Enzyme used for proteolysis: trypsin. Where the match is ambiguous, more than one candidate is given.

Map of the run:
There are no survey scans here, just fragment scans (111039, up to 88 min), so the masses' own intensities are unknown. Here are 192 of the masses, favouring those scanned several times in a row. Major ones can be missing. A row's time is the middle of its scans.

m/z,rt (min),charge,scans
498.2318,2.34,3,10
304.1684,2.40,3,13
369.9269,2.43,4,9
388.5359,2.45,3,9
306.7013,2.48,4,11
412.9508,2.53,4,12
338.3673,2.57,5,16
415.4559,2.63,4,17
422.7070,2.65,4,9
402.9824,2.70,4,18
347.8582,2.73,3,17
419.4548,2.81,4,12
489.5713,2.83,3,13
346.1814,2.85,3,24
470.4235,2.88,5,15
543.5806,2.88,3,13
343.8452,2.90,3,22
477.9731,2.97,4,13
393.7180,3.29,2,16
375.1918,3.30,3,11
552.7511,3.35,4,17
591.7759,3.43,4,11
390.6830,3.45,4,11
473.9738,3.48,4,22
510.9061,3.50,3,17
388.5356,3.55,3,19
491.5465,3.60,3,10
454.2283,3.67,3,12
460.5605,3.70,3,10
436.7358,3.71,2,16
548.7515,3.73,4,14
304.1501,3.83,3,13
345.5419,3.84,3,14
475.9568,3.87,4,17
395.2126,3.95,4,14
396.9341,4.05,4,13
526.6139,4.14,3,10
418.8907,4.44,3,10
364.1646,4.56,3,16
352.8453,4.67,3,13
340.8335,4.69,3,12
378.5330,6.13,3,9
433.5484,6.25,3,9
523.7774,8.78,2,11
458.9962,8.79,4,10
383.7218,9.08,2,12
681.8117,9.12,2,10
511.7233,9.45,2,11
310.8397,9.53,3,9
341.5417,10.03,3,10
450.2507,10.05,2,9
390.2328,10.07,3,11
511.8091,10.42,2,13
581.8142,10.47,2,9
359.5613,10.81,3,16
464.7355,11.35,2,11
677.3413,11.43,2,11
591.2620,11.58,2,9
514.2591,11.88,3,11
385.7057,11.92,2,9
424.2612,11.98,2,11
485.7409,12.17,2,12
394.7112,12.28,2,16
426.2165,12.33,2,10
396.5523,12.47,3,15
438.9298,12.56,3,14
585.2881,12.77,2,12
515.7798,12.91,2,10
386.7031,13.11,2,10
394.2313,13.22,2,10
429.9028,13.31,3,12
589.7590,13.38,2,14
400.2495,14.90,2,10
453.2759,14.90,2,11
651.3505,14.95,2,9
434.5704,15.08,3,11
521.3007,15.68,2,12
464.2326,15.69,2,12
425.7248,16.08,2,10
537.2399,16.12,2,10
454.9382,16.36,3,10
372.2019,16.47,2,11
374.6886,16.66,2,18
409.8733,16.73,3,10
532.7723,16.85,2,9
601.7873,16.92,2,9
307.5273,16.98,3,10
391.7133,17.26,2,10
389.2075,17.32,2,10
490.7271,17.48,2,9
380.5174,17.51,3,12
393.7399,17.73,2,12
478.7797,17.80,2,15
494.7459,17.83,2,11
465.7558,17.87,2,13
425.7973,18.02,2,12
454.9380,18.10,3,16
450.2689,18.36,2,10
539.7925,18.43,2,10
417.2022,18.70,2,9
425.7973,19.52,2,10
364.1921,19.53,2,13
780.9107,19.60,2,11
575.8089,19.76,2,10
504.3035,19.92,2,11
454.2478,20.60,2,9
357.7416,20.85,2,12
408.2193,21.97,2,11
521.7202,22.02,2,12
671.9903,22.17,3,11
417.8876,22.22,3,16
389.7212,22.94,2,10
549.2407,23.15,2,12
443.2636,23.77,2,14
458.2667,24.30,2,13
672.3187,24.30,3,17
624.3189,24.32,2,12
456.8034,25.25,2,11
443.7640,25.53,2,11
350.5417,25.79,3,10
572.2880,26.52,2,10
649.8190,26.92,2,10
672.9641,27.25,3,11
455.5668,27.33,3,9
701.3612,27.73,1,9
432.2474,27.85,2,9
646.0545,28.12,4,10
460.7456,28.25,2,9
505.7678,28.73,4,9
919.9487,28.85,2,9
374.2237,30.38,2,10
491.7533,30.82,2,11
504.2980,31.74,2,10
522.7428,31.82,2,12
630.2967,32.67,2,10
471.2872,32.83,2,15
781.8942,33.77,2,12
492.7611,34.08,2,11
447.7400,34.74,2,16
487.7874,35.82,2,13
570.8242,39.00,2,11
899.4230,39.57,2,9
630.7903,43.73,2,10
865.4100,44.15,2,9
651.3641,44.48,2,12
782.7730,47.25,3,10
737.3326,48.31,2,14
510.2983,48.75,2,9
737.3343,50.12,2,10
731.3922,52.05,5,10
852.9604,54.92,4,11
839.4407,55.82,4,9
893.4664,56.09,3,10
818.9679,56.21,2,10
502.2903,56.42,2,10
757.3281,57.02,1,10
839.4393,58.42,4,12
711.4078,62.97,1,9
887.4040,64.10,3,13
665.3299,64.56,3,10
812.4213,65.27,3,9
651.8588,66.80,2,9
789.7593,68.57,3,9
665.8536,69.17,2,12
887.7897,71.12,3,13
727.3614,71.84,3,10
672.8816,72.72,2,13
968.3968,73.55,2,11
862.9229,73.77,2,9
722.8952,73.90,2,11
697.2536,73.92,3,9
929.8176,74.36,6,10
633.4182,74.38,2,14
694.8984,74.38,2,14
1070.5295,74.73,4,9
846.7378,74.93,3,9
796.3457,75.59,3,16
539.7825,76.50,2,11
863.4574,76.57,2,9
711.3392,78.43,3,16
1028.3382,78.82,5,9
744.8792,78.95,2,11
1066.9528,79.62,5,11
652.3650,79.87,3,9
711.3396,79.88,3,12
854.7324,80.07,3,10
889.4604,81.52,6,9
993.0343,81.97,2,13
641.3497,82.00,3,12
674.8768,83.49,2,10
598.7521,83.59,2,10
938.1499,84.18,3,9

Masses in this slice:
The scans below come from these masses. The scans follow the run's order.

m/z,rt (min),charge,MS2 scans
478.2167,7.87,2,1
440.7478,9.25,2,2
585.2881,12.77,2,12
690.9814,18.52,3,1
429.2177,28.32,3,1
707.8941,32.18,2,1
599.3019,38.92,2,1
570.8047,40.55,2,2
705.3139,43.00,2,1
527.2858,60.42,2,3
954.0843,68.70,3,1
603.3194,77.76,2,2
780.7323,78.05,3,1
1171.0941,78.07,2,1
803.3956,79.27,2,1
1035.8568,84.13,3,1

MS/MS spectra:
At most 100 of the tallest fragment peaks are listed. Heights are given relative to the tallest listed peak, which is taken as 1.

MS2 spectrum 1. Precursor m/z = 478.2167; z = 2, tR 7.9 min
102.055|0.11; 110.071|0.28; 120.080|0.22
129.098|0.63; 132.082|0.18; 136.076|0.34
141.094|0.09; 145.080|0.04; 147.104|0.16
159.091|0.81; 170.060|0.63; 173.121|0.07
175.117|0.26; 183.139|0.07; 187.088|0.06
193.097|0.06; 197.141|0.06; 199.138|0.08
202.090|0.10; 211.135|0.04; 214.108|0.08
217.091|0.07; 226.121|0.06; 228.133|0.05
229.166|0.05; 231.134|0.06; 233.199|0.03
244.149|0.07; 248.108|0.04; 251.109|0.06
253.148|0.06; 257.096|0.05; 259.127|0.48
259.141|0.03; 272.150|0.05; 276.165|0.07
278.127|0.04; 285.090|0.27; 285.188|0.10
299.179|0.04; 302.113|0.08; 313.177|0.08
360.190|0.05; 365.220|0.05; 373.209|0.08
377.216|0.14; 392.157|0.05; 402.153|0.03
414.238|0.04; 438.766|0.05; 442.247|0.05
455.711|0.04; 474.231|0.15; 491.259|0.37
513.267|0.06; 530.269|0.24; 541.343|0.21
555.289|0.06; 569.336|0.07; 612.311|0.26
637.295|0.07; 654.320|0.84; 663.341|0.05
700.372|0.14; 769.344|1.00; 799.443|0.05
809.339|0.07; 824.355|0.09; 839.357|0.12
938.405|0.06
Ion assignments: [(175.12, "y1 +R"), (276.17, "y2 +T"), (377.22, "y3 +T"), (491.26, "y4 +N"), (654.32, "y5 +Y"), (769.34, "y6 +D"), (302.11, "b2 +WD"), (259.14, "y2-NH3"), (360.19, "y3-NH3"), (474.23, "y4-NH3"), (637.30, "y5-NH3"), (136.08, "imm(Y)"), (159.09, "imm(W)")]
Proposed peptide: WDYNTTR
Probability: 0.99

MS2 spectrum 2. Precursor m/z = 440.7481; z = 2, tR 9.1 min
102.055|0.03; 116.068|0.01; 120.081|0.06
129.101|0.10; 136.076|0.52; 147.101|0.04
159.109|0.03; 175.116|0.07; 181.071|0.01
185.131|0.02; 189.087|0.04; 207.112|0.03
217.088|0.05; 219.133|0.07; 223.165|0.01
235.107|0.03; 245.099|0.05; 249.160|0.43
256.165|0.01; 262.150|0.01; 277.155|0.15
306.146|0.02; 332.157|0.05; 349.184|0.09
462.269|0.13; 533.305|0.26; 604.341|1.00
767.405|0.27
Ion assignments: [(175.12, "y1 +R"), (262.15, "y2 +S"), (349.18, "y3 +S"), (462.27, "y4 +I"), (533.31, "y5 +A"), (604.34, "y6 +A"), (767.41, "y7 +Y"), (277.16, "b2 +LY"), (332.16, "y3-NH3"), (249.16, "a2"), (207.11, "internal YA-CO"), (235.11, "internal YA"), (256.17, "internal AAI"), (306.15, "internal YAA"), (136.08, "imm(Y)")]
Proposed peptide: LYAAISSR
Probability: 0.99

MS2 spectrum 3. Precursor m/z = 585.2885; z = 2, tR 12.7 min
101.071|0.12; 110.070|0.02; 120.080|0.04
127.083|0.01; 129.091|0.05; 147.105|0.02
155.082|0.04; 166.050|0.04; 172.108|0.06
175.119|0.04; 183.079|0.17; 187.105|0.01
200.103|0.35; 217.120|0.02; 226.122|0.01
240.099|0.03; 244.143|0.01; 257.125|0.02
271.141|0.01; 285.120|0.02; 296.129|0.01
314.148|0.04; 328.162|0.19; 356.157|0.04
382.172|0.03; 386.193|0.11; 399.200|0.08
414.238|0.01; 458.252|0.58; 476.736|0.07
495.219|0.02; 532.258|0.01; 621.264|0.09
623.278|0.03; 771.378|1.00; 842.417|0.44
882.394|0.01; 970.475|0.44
Ion assignments: [(175.12, "y1 +R"), (458.25, "y3 +PW"), (771.38, "y6 +PTD"), (386.19, "y6++"), (842.42, "y7 +A"), (970.48, "y8 +Q"), (200.10, "b2 +AQ"), (328.16, "b3 +Q"), (399.20, "b4 +A"), (476.74, "y8-H2O++"), (183.08, "b2-NH3"), (382.17, "b4-NH3"), (172.11, "a2"), (257.13, "internal QQ"), (101.07, "imm(Q)")]
Proposed peptide: AQQAPTDPWR
Probability: 0.99

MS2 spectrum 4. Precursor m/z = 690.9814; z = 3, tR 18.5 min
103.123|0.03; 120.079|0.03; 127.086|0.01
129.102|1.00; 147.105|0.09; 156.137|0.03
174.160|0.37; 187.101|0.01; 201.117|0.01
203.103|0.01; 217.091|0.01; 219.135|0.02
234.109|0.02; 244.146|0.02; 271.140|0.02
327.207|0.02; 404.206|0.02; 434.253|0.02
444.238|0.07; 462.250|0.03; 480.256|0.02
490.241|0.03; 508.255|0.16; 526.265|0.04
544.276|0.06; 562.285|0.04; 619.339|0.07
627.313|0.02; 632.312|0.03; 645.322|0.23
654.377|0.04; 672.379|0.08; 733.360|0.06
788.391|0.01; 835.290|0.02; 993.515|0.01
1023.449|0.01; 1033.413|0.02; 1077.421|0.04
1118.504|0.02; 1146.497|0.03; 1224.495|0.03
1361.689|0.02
Ion assignments: [(490.24, "y4"), (632.31, "y6 +AA"), (733.36, "y7 +T"), (993.52, "y9 +FI"), (835.29, "b7"), (1077.42, "b9 +IE"), (1224.50, "b10 +F"), (120.08, "imm(F)")]
Proposed peptide: DDDTNHHIEFITAASNNR at M+1
Probability: 0.90

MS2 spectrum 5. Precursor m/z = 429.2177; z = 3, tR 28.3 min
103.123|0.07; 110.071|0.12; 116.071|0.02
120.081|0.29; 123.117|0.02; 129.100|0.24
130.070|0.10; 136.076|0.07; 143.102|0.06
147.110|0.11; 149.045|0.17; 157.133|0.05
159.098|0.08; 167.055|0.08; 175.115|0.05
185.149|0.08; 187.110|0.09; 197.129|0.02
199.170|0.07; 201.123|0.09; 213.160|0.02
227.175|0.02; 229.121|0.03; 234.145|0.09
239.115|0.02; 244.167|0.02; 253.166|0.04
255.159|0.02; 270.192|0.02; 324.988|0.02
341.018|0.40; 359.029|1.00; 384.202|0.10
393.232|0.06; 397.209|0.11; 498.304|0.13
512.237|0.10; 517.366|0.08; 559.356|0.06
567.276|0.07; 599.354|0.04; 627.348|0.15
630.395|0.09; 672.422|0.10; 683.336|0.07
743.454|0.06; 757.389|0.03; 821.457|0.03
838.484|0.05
Ion assignments: [(147.11, "y1 +K"), (234.15, "y2 +S"), (397.21, "y3 +Y"), (512.24, "y4 +D"), (270.19, "b2 +IR"), (498.30, "b4 +LD"), (627.35, "b5 +E"), (253.17, "b2-NH3"), (757.39, "b6-NH3"), (599.35, "a5"), (120.08, "imm(F)"), (136.08, "imm(Y)")]
Proposed peptide: IRLDEFDYSK
Probability: 0.99

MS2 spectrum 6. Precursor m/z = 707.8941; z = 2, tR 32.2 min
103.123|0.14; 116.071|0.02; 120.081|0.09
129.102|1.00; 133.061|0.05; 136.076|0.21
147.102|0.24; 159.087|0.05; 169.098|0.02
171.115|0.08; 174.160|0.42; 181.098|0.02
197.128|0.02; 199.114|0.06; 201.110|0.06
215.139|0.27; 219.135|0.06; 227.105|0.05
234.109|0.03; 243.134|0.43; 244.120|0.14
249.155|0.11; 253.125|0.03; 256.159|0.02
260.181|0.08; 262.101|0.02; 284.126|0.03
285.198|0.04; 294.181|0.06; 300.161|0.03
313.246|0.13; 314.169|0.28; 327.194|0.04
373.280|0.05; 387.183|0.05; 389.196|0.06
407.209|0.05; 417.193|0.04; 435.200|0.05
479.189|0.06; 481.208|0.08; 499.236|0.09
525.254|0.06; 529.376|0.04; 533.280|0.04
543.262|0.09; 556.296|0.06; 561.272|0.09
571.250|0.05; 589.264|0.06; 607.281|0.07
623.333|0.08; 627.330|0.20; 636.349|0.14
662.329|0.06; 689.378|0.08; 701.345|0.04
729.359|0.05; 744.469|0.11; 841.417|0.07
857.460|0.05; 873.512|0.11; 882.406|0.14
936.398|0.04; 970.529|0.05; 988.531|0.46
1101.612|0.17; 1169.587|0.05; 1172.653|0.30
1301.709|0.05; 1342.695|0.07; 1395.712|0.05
Ion assignments: [(373.28, "y3 +IIK"), (529.38, "y5 +GV"), (744.47, "y7 +SQ"), (873.51, "y8 +E"), (988.53, "y9 +D"), (1101.61, "y10 +I"), (1172.65, "y11 +A"), (1301.71, "y12 +E"), (243.13, "b2 +IE"), (314.17, "b3 +A"), (129.10, "y1-H2O"), (970.53, "y9-H2O"), (215.14, "a2")]
Proposed peptide: IEAIDESQGVIIK
Probability: 0.99

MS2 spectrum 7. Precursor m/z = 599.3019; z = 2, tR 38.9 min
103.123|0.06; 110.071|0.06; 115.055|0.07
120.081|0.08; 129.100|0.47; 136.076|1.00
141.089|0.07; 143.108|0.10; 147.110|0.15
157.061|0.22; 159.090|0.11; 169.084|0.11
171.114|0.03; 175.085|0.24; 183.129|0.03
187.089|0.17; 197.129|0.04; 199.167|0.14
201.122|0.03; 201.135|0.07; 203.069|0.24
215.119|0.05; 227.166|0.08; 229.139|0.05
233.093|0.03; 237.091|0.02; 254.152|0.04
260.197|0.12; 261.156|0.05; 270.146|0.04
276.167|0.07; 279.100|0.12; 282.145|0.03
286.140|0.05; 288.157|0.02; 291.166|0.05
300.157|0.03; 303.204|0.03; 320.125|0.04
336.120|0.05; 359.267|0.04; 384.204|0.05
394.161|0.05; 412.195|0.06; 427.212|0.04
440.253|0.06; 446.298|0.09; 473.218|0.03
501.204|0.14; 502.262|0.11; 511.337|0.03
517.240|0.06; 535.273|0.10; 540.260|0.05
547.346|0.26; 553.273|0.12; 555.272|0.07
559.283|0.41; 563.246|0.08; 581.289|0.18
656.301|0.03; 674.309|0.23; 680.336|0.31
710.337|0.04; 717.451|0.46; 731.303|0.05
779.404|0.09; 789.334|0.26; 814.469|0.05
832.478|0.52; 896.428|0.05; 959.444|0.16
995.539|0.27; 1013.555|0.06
Ion assignments: [(260.20, "y2 +LK"), (359.27, "y3 +V"), (446.30, "y4 +S"), (547.35, "y5 +T"), (717.45, "y7 +GI"), (832.48, "y8 +D"), (995.54, "y9 +Y"), (203.07, "b2 +SD"), (814.47, "y8-H2O"), (270.15, "internal TSV-H2O"), (286.14, "internal DGI"), (288.16, "internal TSV"), (336.12, "internal YDG"), (136.08, "imm(Y)")]
Proposed peptide: SDYDGITSVLK
Probability: 0.99
Further peaks fit a co-eluting peptide: EGIPAGWQGLDNGPETR (3+, m/z 599.62): y2 276.17, b3 300.16, y4 502.26, y5 559.28, b9 896.43

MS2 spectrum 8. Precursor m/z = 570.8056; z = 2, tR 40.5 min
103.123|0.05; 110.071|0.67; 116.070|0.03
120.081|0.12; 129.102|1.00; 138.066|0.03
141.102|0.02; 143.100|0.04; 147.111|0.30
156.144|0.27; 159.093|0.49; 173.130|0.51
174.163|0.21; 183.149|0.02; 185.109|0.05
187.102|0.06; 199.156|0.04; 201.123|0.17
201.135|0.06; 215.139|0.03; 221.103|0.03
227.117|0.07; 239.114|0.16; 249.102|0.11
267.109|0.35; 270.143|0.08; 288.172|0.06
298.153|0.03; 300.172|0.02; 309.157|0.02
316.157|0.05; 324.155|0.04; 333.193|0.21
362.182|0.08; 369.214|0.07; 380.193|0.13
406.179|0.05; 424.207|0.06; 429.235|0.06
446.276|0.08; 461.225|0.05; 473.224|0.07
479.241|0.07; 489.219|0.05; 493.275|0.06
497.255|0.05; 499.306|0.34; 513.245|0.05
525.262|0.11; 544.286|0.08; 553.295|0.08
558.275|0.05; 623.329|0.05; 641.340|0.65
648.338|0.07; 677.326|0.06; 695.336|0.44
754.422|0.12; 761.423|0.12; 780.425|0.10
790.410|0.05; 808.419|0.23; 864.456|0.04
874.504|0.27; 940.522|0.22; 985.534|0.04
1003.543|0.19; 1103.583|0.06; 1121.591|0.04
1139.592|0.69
Ion assignments: [(147.11, "y1 +K"), (333.19, "y2 +W"), (446.28, "y3 +L"), (648.34, "y5 +SD"), (761.42, "y6 +L"), (874.50, "y7 +I"), (1003.54, "y8 +E"), (267.11, "b2 +HE"), (380.19, "b3 +I"), (493.28, "b4 +L"), (695.34, "b6 +SD"), (808.42, "b7 +L"), (129.10, "y1-H2O"), (316.16, "y5-NH3++"), (985.53, "y8-H2O"), (249.10, "b2-H2O"), (362.18, "b3-H2O"), (677.33, "b6-H2O"), (790.41, "b7-H2O"), (239.11, "a2"), (780.43, "a7"), (173.13, "internal LS-CO"), (201.12, "internal LS"), (300.17, "internal LW"), (429.24, "internal ILSD"), (110.07, "imm(H)"), (159.09, "imm(W)")]
Proposed peptide: HEILSDLWK
Probability: 0.99

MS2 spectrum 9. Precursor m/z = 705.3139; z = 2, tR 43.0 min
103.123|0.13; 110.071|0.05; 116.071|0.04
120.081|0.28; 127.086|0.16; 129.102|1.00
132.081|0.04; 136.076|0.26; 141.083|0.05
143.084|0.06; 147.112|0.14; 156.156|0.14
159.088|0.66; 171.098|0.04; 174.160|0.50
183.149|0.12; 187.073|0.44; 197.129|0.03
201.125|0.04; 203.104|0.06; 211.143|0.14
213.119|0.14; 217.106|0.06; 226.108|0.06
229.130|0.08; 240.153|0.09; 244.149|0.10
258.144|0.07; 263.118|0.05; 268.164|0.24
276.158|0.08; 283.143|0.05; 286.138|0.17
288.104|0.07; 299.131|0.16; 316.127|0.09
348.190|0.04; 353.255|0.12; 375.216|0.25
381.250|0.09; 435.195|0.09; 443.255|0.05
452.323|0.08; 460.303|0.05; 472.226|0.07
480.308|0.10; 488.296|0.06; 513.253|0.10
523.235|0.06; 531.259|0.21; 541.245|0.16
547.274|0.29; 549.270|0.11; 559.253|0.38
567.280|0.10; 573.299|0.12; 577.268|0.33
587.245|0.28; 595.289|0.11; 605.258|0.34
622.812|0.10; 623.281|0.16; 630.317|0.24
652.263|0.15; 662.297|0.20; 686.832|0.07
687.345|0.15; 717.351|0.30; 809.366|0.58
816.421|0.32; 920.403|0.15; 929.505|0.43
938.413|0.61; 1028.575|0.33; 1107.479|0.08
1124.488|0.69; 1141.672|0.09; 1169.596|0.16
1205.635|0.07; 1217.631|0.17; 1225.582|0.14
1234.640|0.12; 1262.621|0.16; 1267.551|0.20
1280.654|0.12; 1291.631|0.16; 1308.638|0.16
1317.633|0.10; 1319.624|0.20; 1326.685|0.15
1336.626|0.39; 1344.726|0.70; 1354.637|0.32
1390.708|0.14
Ion assignments: [(147.11, "y1 +K"), (276.16, "y2 +E"), (547.27, "y5 +GDV"), (662.30, "y6 +D"), (809.37, "y7 +F"), (938.41, "y8 +E"), (1124.49, "y9 +W"), (187.07, "b2 +DA"), (286.14, "b3 +V"), (472.23, "b4 +W"), (129.10, "y1-H2O"), (920.40, "y8-H2O"), (1107.48, "y9-NH3"), (258.14, "a3"), (120.08, "imm(F)")]
Proposed peptide: DAVWEFDGDVEK
Probability: 0.99
Further peaks fit a co-eluting peptide: GPLLVIVSGPQGSGK (2+, m/z 704.91): b3 268.16, y4 348.19, b4 381.25, y6 573.30, y7 630.32, y8 717.35, y9 816.42, y10 929.51, y11 1028.58

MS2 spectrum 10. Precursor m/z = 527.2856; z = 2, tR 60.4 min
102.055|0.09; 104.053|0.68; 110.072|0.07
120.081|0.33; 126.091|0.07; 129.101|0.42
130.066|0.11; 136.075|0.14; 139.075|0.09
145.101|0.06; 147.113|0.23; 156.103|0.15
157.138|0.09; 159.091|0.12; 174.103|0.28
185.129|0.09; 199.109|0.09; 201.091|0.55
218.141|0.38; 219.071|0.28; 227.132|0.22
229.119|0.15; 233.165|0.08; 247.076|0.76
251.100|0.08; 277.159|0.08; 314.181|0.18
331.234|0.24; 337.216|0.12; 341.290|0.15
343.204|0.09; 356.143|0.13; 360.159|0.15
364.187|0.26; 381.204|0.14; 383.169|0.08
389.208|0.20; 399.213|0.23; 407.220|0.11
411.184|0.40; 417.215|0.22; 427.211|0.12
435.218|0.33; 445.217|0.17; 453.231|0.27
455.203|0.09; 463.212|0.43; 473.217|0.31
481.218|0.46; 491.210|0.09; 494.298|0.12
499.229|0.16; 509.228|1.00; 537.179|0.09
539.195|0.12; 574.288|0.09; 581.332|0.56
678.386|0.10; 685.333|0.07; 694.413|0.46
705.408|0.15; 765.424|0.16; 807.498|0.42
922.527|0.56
Ion assignments: [(147.11, "y1 +K"), (331.23, "y3 +LA"), (494.30, "y4 +Y"), (581.33, "y5 +S"), (694.41, "y6 +L"), (807.50, "y7 +L"), (922.53, "y8 +D"), (247.08, "b2 +MD"), (360.16, "b3 +L"), (129.10, "y1-H2O"), (364.19, "internal LSY"), (104.05, "imm(M)"), (136.08, "imm(Y)")]
Proposed peptide: MDLLSYLAK
Probability: 0.99

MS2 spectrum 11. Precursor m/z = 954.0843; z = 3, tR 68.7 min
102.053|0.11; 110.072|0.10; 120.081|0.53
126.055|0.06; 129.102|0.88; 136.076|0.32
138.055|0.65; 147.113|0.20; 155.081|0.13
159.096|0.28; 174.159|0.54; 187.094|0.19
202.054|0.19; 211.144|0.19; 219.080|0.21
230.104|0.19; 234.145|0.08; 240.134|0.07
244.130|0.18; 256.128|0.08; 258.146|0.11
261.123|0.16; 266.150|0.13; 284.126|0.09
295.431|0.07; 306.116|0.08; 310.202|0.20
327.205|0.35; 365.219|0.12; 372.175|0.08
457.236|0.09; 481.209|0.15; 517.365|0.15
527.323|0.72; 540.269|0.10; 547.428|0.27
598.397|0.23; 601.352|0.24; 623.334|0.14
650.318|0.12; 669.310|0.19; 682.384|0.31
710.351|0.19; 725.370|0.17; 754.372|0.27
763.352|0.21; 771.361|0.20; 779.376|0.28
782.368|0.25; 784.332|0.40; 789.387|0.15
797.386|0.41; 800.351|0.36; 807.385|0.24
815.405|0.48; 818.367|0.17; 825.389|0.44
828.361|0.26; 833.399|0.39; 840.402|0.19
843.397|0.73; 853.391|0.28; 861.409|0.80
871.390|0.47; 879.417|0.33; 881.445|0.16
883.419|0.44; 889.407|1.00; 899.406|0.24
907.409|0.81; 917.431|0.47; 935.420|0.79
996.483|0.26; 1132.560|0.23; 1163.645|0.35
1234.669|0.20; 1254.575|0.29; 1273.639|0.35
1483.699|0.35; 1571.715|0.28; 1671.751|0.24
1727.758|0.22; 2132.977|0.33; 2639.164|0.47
Ion assignments: no ion series assigned
Proposed peptide: unknown

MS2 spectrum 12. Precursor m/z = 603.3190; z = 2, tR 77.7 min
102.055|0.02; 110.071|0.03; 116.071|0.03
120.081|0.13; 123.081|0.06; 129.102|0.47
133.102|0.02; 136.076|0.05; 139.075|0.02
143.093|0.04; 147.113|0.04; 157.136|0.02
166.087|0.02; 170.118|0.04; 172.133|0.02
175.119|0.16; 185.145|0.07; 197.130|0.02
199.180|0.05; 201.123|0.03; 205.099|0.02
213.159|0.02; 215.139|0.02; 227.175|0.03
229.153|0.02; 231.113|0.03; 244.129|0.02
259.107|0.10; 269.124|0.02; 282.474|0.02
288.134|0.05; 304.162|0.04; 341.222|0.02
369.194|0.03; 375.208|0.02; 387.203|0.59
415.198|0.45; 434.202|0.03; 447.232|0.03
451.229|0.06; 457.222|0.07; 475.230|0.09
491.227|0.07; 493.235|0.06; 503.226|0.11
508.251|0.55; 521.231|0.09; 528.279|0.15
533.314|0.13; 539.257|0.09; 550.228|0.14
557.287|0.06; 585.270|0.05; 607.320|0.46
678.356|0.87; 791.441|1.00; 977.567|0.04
Ion assignments: [(175.12, "y1 +R"), (304.16, "y2 +E"), (451.23, "y3 +F"), (508.25, "y4 +G"), (607.32, "y5 +V"), (678.36, "y6 +A"), (791.44, "y7 +L"), (259.11, "b2 +(pyro)-QF"), (415.20, "b4 +GV"), (528.28, "b5 +L"), (434.20, "y3-NH3"), (491.23, "y4-NH3"), (231.11, "a2"), (288.13, "a3"), (387.20, "a4"), (205.10, "internal FG"), (213.16, "internal VL"), (102.06, "imm(E)"), (120.08, "imm(F)")]
Proposed peptide: (pyro)-QFGVLAVGFER
Probability: 0.99

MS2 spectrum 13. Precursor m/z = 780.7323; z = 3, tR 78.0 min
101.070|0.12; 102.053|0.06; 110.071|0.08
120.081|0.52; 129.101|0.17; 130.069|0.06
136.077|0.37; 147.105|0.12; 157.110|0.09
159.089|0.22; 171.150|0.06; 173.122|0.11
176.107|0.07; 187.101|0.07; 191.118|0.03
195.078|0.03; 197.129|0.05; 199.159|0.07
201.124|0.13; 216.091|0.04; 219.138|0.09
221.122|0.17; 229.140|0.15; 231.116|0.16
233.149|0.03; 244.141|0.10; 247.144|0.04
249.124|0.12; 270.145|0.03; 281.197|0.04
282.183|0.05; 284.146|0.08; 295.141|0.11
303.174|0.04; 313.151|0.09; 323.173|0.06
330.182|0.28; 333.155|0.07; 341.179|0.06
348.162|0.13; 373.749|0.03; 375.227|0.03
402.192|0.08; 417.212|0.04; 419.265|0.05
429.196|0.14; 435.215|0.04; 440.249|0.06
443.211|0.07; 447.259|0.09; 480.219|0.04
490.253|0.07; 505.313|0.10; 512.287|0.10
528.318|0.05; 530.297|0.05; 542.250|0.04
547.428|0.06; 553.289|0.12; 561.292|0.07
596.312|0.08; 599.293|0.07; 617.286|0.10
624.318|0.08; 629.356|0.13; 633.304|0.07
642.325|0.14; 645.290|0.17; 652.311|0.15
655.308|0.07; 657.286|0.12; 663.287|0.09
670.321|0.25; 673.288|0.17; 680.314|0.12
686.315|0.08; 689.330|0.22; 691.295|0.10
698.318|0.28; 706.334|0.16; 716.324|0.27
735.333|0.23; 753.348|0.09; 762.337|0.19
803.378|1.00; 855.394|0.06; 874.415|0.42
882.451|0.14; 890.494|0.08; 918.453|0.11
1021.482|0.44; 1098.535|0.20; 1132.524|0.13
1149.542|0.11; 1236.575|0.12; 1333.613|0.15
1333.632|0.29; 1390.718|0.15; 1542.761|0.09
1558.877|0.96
Ion assignments: [(375.23, "y3 +LDK"), (490.25, "y4 +D"), (706.33, "y6 +SE"), (803.38, "y7 +P"), (402.19, "y7++"), (874.42, "y8 +A"), (1021.48, "y9 +F"), (1149.54, "y10 +Q"), (1236.58, "y11 +S"), (1333.63, "y12 +P"), (249.12, "b2 +FT"), (447.26, "b4 +VV"), (129.10, "y1-H2O"), (429.20, "y8-NH3++"), (1132.52, "y10-NH3"), (231.12, "b2-H2O"), (330.18, "b3-H2O"), (629.36, "b6-H2O"), (419.27, "a4"), (295.14, "internal PSQ-H2O"), (313.15, "internal PSQ"), (101.07, "imm(Q)"), (120.08, "imm(F)")]
Proposed peptide: FTVVSIFVNPSQFAPSEDLDK
Probability: 0.99

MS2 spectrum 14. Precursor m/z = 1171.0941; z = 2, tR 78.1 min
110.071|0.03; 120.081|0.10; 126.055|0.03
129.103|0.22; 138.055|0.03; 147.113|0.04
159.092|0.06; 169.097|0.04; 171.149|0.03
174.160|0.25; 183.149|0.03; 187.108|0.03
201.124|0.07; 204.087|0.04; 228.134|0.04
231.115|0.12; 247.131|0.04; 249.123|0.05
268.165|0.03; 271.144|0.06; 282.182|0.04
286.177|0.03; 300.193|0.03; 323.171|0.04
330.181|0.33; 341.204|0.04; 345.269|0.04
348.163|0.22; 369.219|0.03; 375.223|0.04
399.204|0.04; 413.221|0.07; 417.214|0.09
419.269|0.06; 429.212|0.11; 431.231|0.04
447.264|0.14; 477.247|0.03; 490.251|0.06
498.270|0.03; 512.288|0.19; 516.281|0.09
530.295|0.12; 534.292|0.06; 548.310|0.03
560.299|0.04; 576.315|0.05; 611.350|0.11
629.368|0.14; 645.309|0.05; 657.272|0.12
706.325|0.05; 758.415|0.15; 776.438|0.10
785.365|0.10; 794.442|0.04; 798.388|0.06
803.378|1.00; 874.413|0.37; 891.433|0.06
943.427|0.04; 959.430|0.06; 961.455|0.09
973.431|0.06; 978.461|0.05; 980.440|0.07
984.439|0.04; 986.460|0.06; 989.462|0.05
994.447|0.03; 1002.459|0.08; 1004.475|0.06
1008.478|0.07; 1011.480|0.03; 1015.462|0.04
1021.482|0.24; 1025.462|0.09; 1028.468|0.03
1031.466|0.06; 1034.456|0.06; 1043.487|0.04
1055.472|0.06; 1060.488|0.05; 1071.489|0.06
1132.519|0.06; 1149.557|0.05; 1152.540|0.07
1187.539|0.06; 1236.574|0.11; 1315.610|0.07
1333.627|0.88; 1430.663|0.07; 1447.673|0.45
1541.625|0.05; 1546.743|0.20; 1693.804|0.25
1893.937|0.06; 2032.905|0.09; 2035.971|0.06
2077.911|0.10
Ion assignments: [(147.11, "y1 +K"), (375.22, "y3 +LD"), (490.25, "y4 +D"), (706.33, "y6 +SE"), (803.38, "y7 +P"), (874.41, "y8 +A"), (1021.48, "y9 +F"), (1149.56, "y10 +Q"), (1236.57, "y11 +S"), (1333.63, "y12 +P"), (1447.67, "y13 +N"), (1546.74, "y14 +V"), (1693.80, "y15 +F"), (1893.94, "y17 +SI"), (249.12, "b2 +FT"), (447.26, "b4 +VV"), (534.29, "b5 +S"), (794.44, "b7 +IF"), (129.10, "y1-H2O"), (785.37, "y7-H2O"), (1132.52, "y10-NH3"), (1315.61, "y12-H2O"), (1430.66, "y13-NH3"), (231.12, "b2-H2O"), (330.18, "b3-H2O"), (516.28, "b5-H2O"), (629.37, "b6-H2O"), (776.44, "b7-H2O"), (169.10, "internal AP"), (187.11, "internal VS"), (201.12, "internal TV"), (268.17, "internal VVS-H2O"), (282.18, "internal TVV-H2O"), (286.18, "internal VVS"), (300.19, "internal TVV"), (657.27, "internal PSEDLD"), (120.08, "imm(F)")]
Proposed peptide: FTVVSIFVNPSQFAPSEDLDK at M+1
Probability: 0.99

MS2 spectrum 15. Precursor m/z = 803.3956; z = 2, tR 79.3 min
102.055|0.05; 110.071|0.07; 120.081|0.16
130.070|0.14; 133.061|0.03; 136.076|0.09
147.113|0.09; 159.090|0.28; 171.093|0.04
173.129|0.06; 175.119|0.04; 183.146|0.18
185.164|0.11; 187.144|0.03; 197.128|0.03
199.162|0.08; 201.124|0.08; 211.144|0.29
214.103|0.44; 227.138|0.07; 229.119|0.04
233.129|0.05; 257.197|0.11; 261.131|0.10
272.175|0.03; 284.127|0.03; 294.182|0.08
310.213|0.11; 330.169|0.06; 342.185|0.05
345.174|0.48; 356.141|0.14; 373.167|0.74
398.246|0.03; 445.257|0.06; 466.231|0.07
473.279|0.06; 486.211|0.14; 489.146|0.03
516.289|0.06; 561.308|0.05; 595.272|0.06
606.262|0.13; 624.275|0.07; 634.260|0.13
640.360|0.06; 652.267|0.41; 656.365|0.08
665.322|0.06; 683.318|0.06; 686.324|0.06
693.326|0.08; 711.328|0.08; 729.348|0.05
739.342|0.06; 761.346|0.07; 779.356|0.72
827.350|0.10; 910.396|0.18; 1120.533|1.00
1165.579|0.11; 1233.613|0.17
Ion assignments: [(147.11, "y1 +K"), (294.18, "y2 +F"), (466.23, "y4 +GD"), (595.27, "y5 +E"), (779.36, "y7 +PS"), (910.40, "y8 +M"), (1120.53, "y10 +PL"), (1233.61, "y11 +I"), (373.17, "b2 +WW"), (761.35, "y7-H2O"), (345.17, "a2"), (211.14, "internal IP"), (342.19, "internal PLM"), (102.06, "imm(E)"), (120.08, "imm(F)"), (159.09, "imm(W)")]
Proposed peptide: WWIPLMPSEGDFK
Probability: 0.99

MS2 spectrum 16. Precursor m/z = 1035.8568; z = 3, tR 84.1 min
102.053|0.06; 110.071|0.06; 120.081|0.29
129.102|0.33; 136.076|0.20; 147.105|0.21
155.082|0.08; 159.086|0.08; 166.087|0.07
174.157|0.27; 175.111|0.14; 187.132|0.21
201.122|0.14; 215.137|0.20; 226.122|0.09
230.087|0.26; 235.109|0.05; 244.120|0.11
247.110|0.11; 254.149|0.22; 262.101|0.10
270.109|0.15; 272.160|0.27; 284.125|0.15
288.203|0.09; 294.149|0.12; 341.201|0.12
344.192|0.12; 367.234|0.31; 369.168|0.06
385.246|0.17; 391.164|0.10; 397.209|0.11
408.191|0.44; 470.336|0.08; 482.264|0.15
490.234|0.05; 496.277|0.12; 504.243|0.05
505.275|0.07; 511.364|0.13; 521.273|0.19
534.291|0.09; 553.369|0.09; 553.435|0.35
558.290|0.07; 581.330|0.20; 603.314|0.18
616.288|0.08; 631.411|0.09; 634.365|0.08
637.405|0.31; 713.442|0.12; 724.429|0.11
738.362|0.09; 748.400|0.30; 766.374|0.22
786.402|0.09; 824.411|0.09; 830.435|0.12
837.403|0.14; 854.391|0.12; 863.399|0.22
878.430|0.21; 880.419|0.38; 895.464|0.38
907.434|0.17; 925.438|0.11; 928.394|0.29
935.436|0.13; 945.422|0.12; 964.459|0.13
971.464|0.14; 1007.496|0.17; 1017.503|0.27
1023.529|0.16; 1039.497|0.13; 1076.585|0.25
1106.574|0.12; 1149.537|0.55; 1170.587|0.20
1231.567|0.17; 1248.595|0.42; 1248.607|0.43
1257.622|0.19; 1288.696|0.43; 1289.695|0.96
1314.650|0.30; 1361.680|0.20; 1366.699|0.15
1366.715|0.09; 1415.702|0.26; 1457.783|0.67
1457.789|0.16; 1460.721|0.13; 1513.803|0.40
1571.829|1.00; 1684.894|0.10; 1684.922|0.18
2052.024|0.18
Ion assignments: [(294.15, "y2 +M(ox)K"), (408.19, "y3 +N"), (521.27, "y4 +I"), (634.37, "y5 +L"), (748.40, "y6 +N"), (895.46, "y7 +F"), (1023.53, "y8 +Q"), (1170.59, "y9 +F"), (1257.62, "y10 +S"), (1314.65, "y11 +G"), (1415.70, "y12 +T"), (603.31, "b5"), (766.37, "b6 +Y"), (880.42, "b7 +N"), (1149.54, "b10 +PGD"), (1248.60, "b11 +V"), (1361.68, "b12 +L"), (1460.72, "b13 +V"), (129.10, "y1-H2O"), (344.19, "y3-CH4SO"), (391.16, "y3-NH3"), (504.24, "y4-NH3"), (878.43, "y7-NH3"), (2052.02, "y18-H2O"), (863.40, "b7-NH3"), (1231.57, "b11-NH3"), (270.11, "internal PGD"), (482.26, "internal PGDVL"), (581.33, "internal PGDVLV"), (102.05, "imm(E)"), (120.08, "imm(F)"), (136.08, "imm(Y)")]
Proposed peptide: IVENFYNPGDVLVVETGSFQFNLINM(ox)K at M+2
Probability: 0.99

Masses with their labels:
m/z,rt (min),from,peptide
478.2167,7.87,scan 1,WDYNTTR
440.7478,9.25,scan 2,LYAAISSR
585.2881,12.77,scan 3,AQQAPTDPWR
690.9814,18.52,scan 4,DDDTNHHIEFITAASNNR at M+1
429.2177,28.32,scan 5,IRLDEFDYSK
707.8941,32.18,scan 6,IEAIDESQGVIIK
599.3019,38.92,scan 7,SDYDGITSVLK
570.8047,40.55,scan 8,HEILSDLWK
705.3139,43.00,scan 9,DAVWEFDGDVEK
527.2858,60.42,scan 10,MDLLSYLAK
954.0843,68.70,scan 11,not assigned
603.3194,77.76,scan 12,(pyro)-QFGVLAVGFER
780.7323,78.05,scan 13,FTVVSIFVNPSQFAPSEDLDK
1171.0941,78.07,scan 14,FTVVSIFVNPSQFAPSEDLDK at M+1
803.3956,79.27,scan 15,WWIPLMPSEGDFK
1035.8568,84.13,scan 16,IVENFYNPGDVLVVETGSFQFNLINM(ox)K at M+2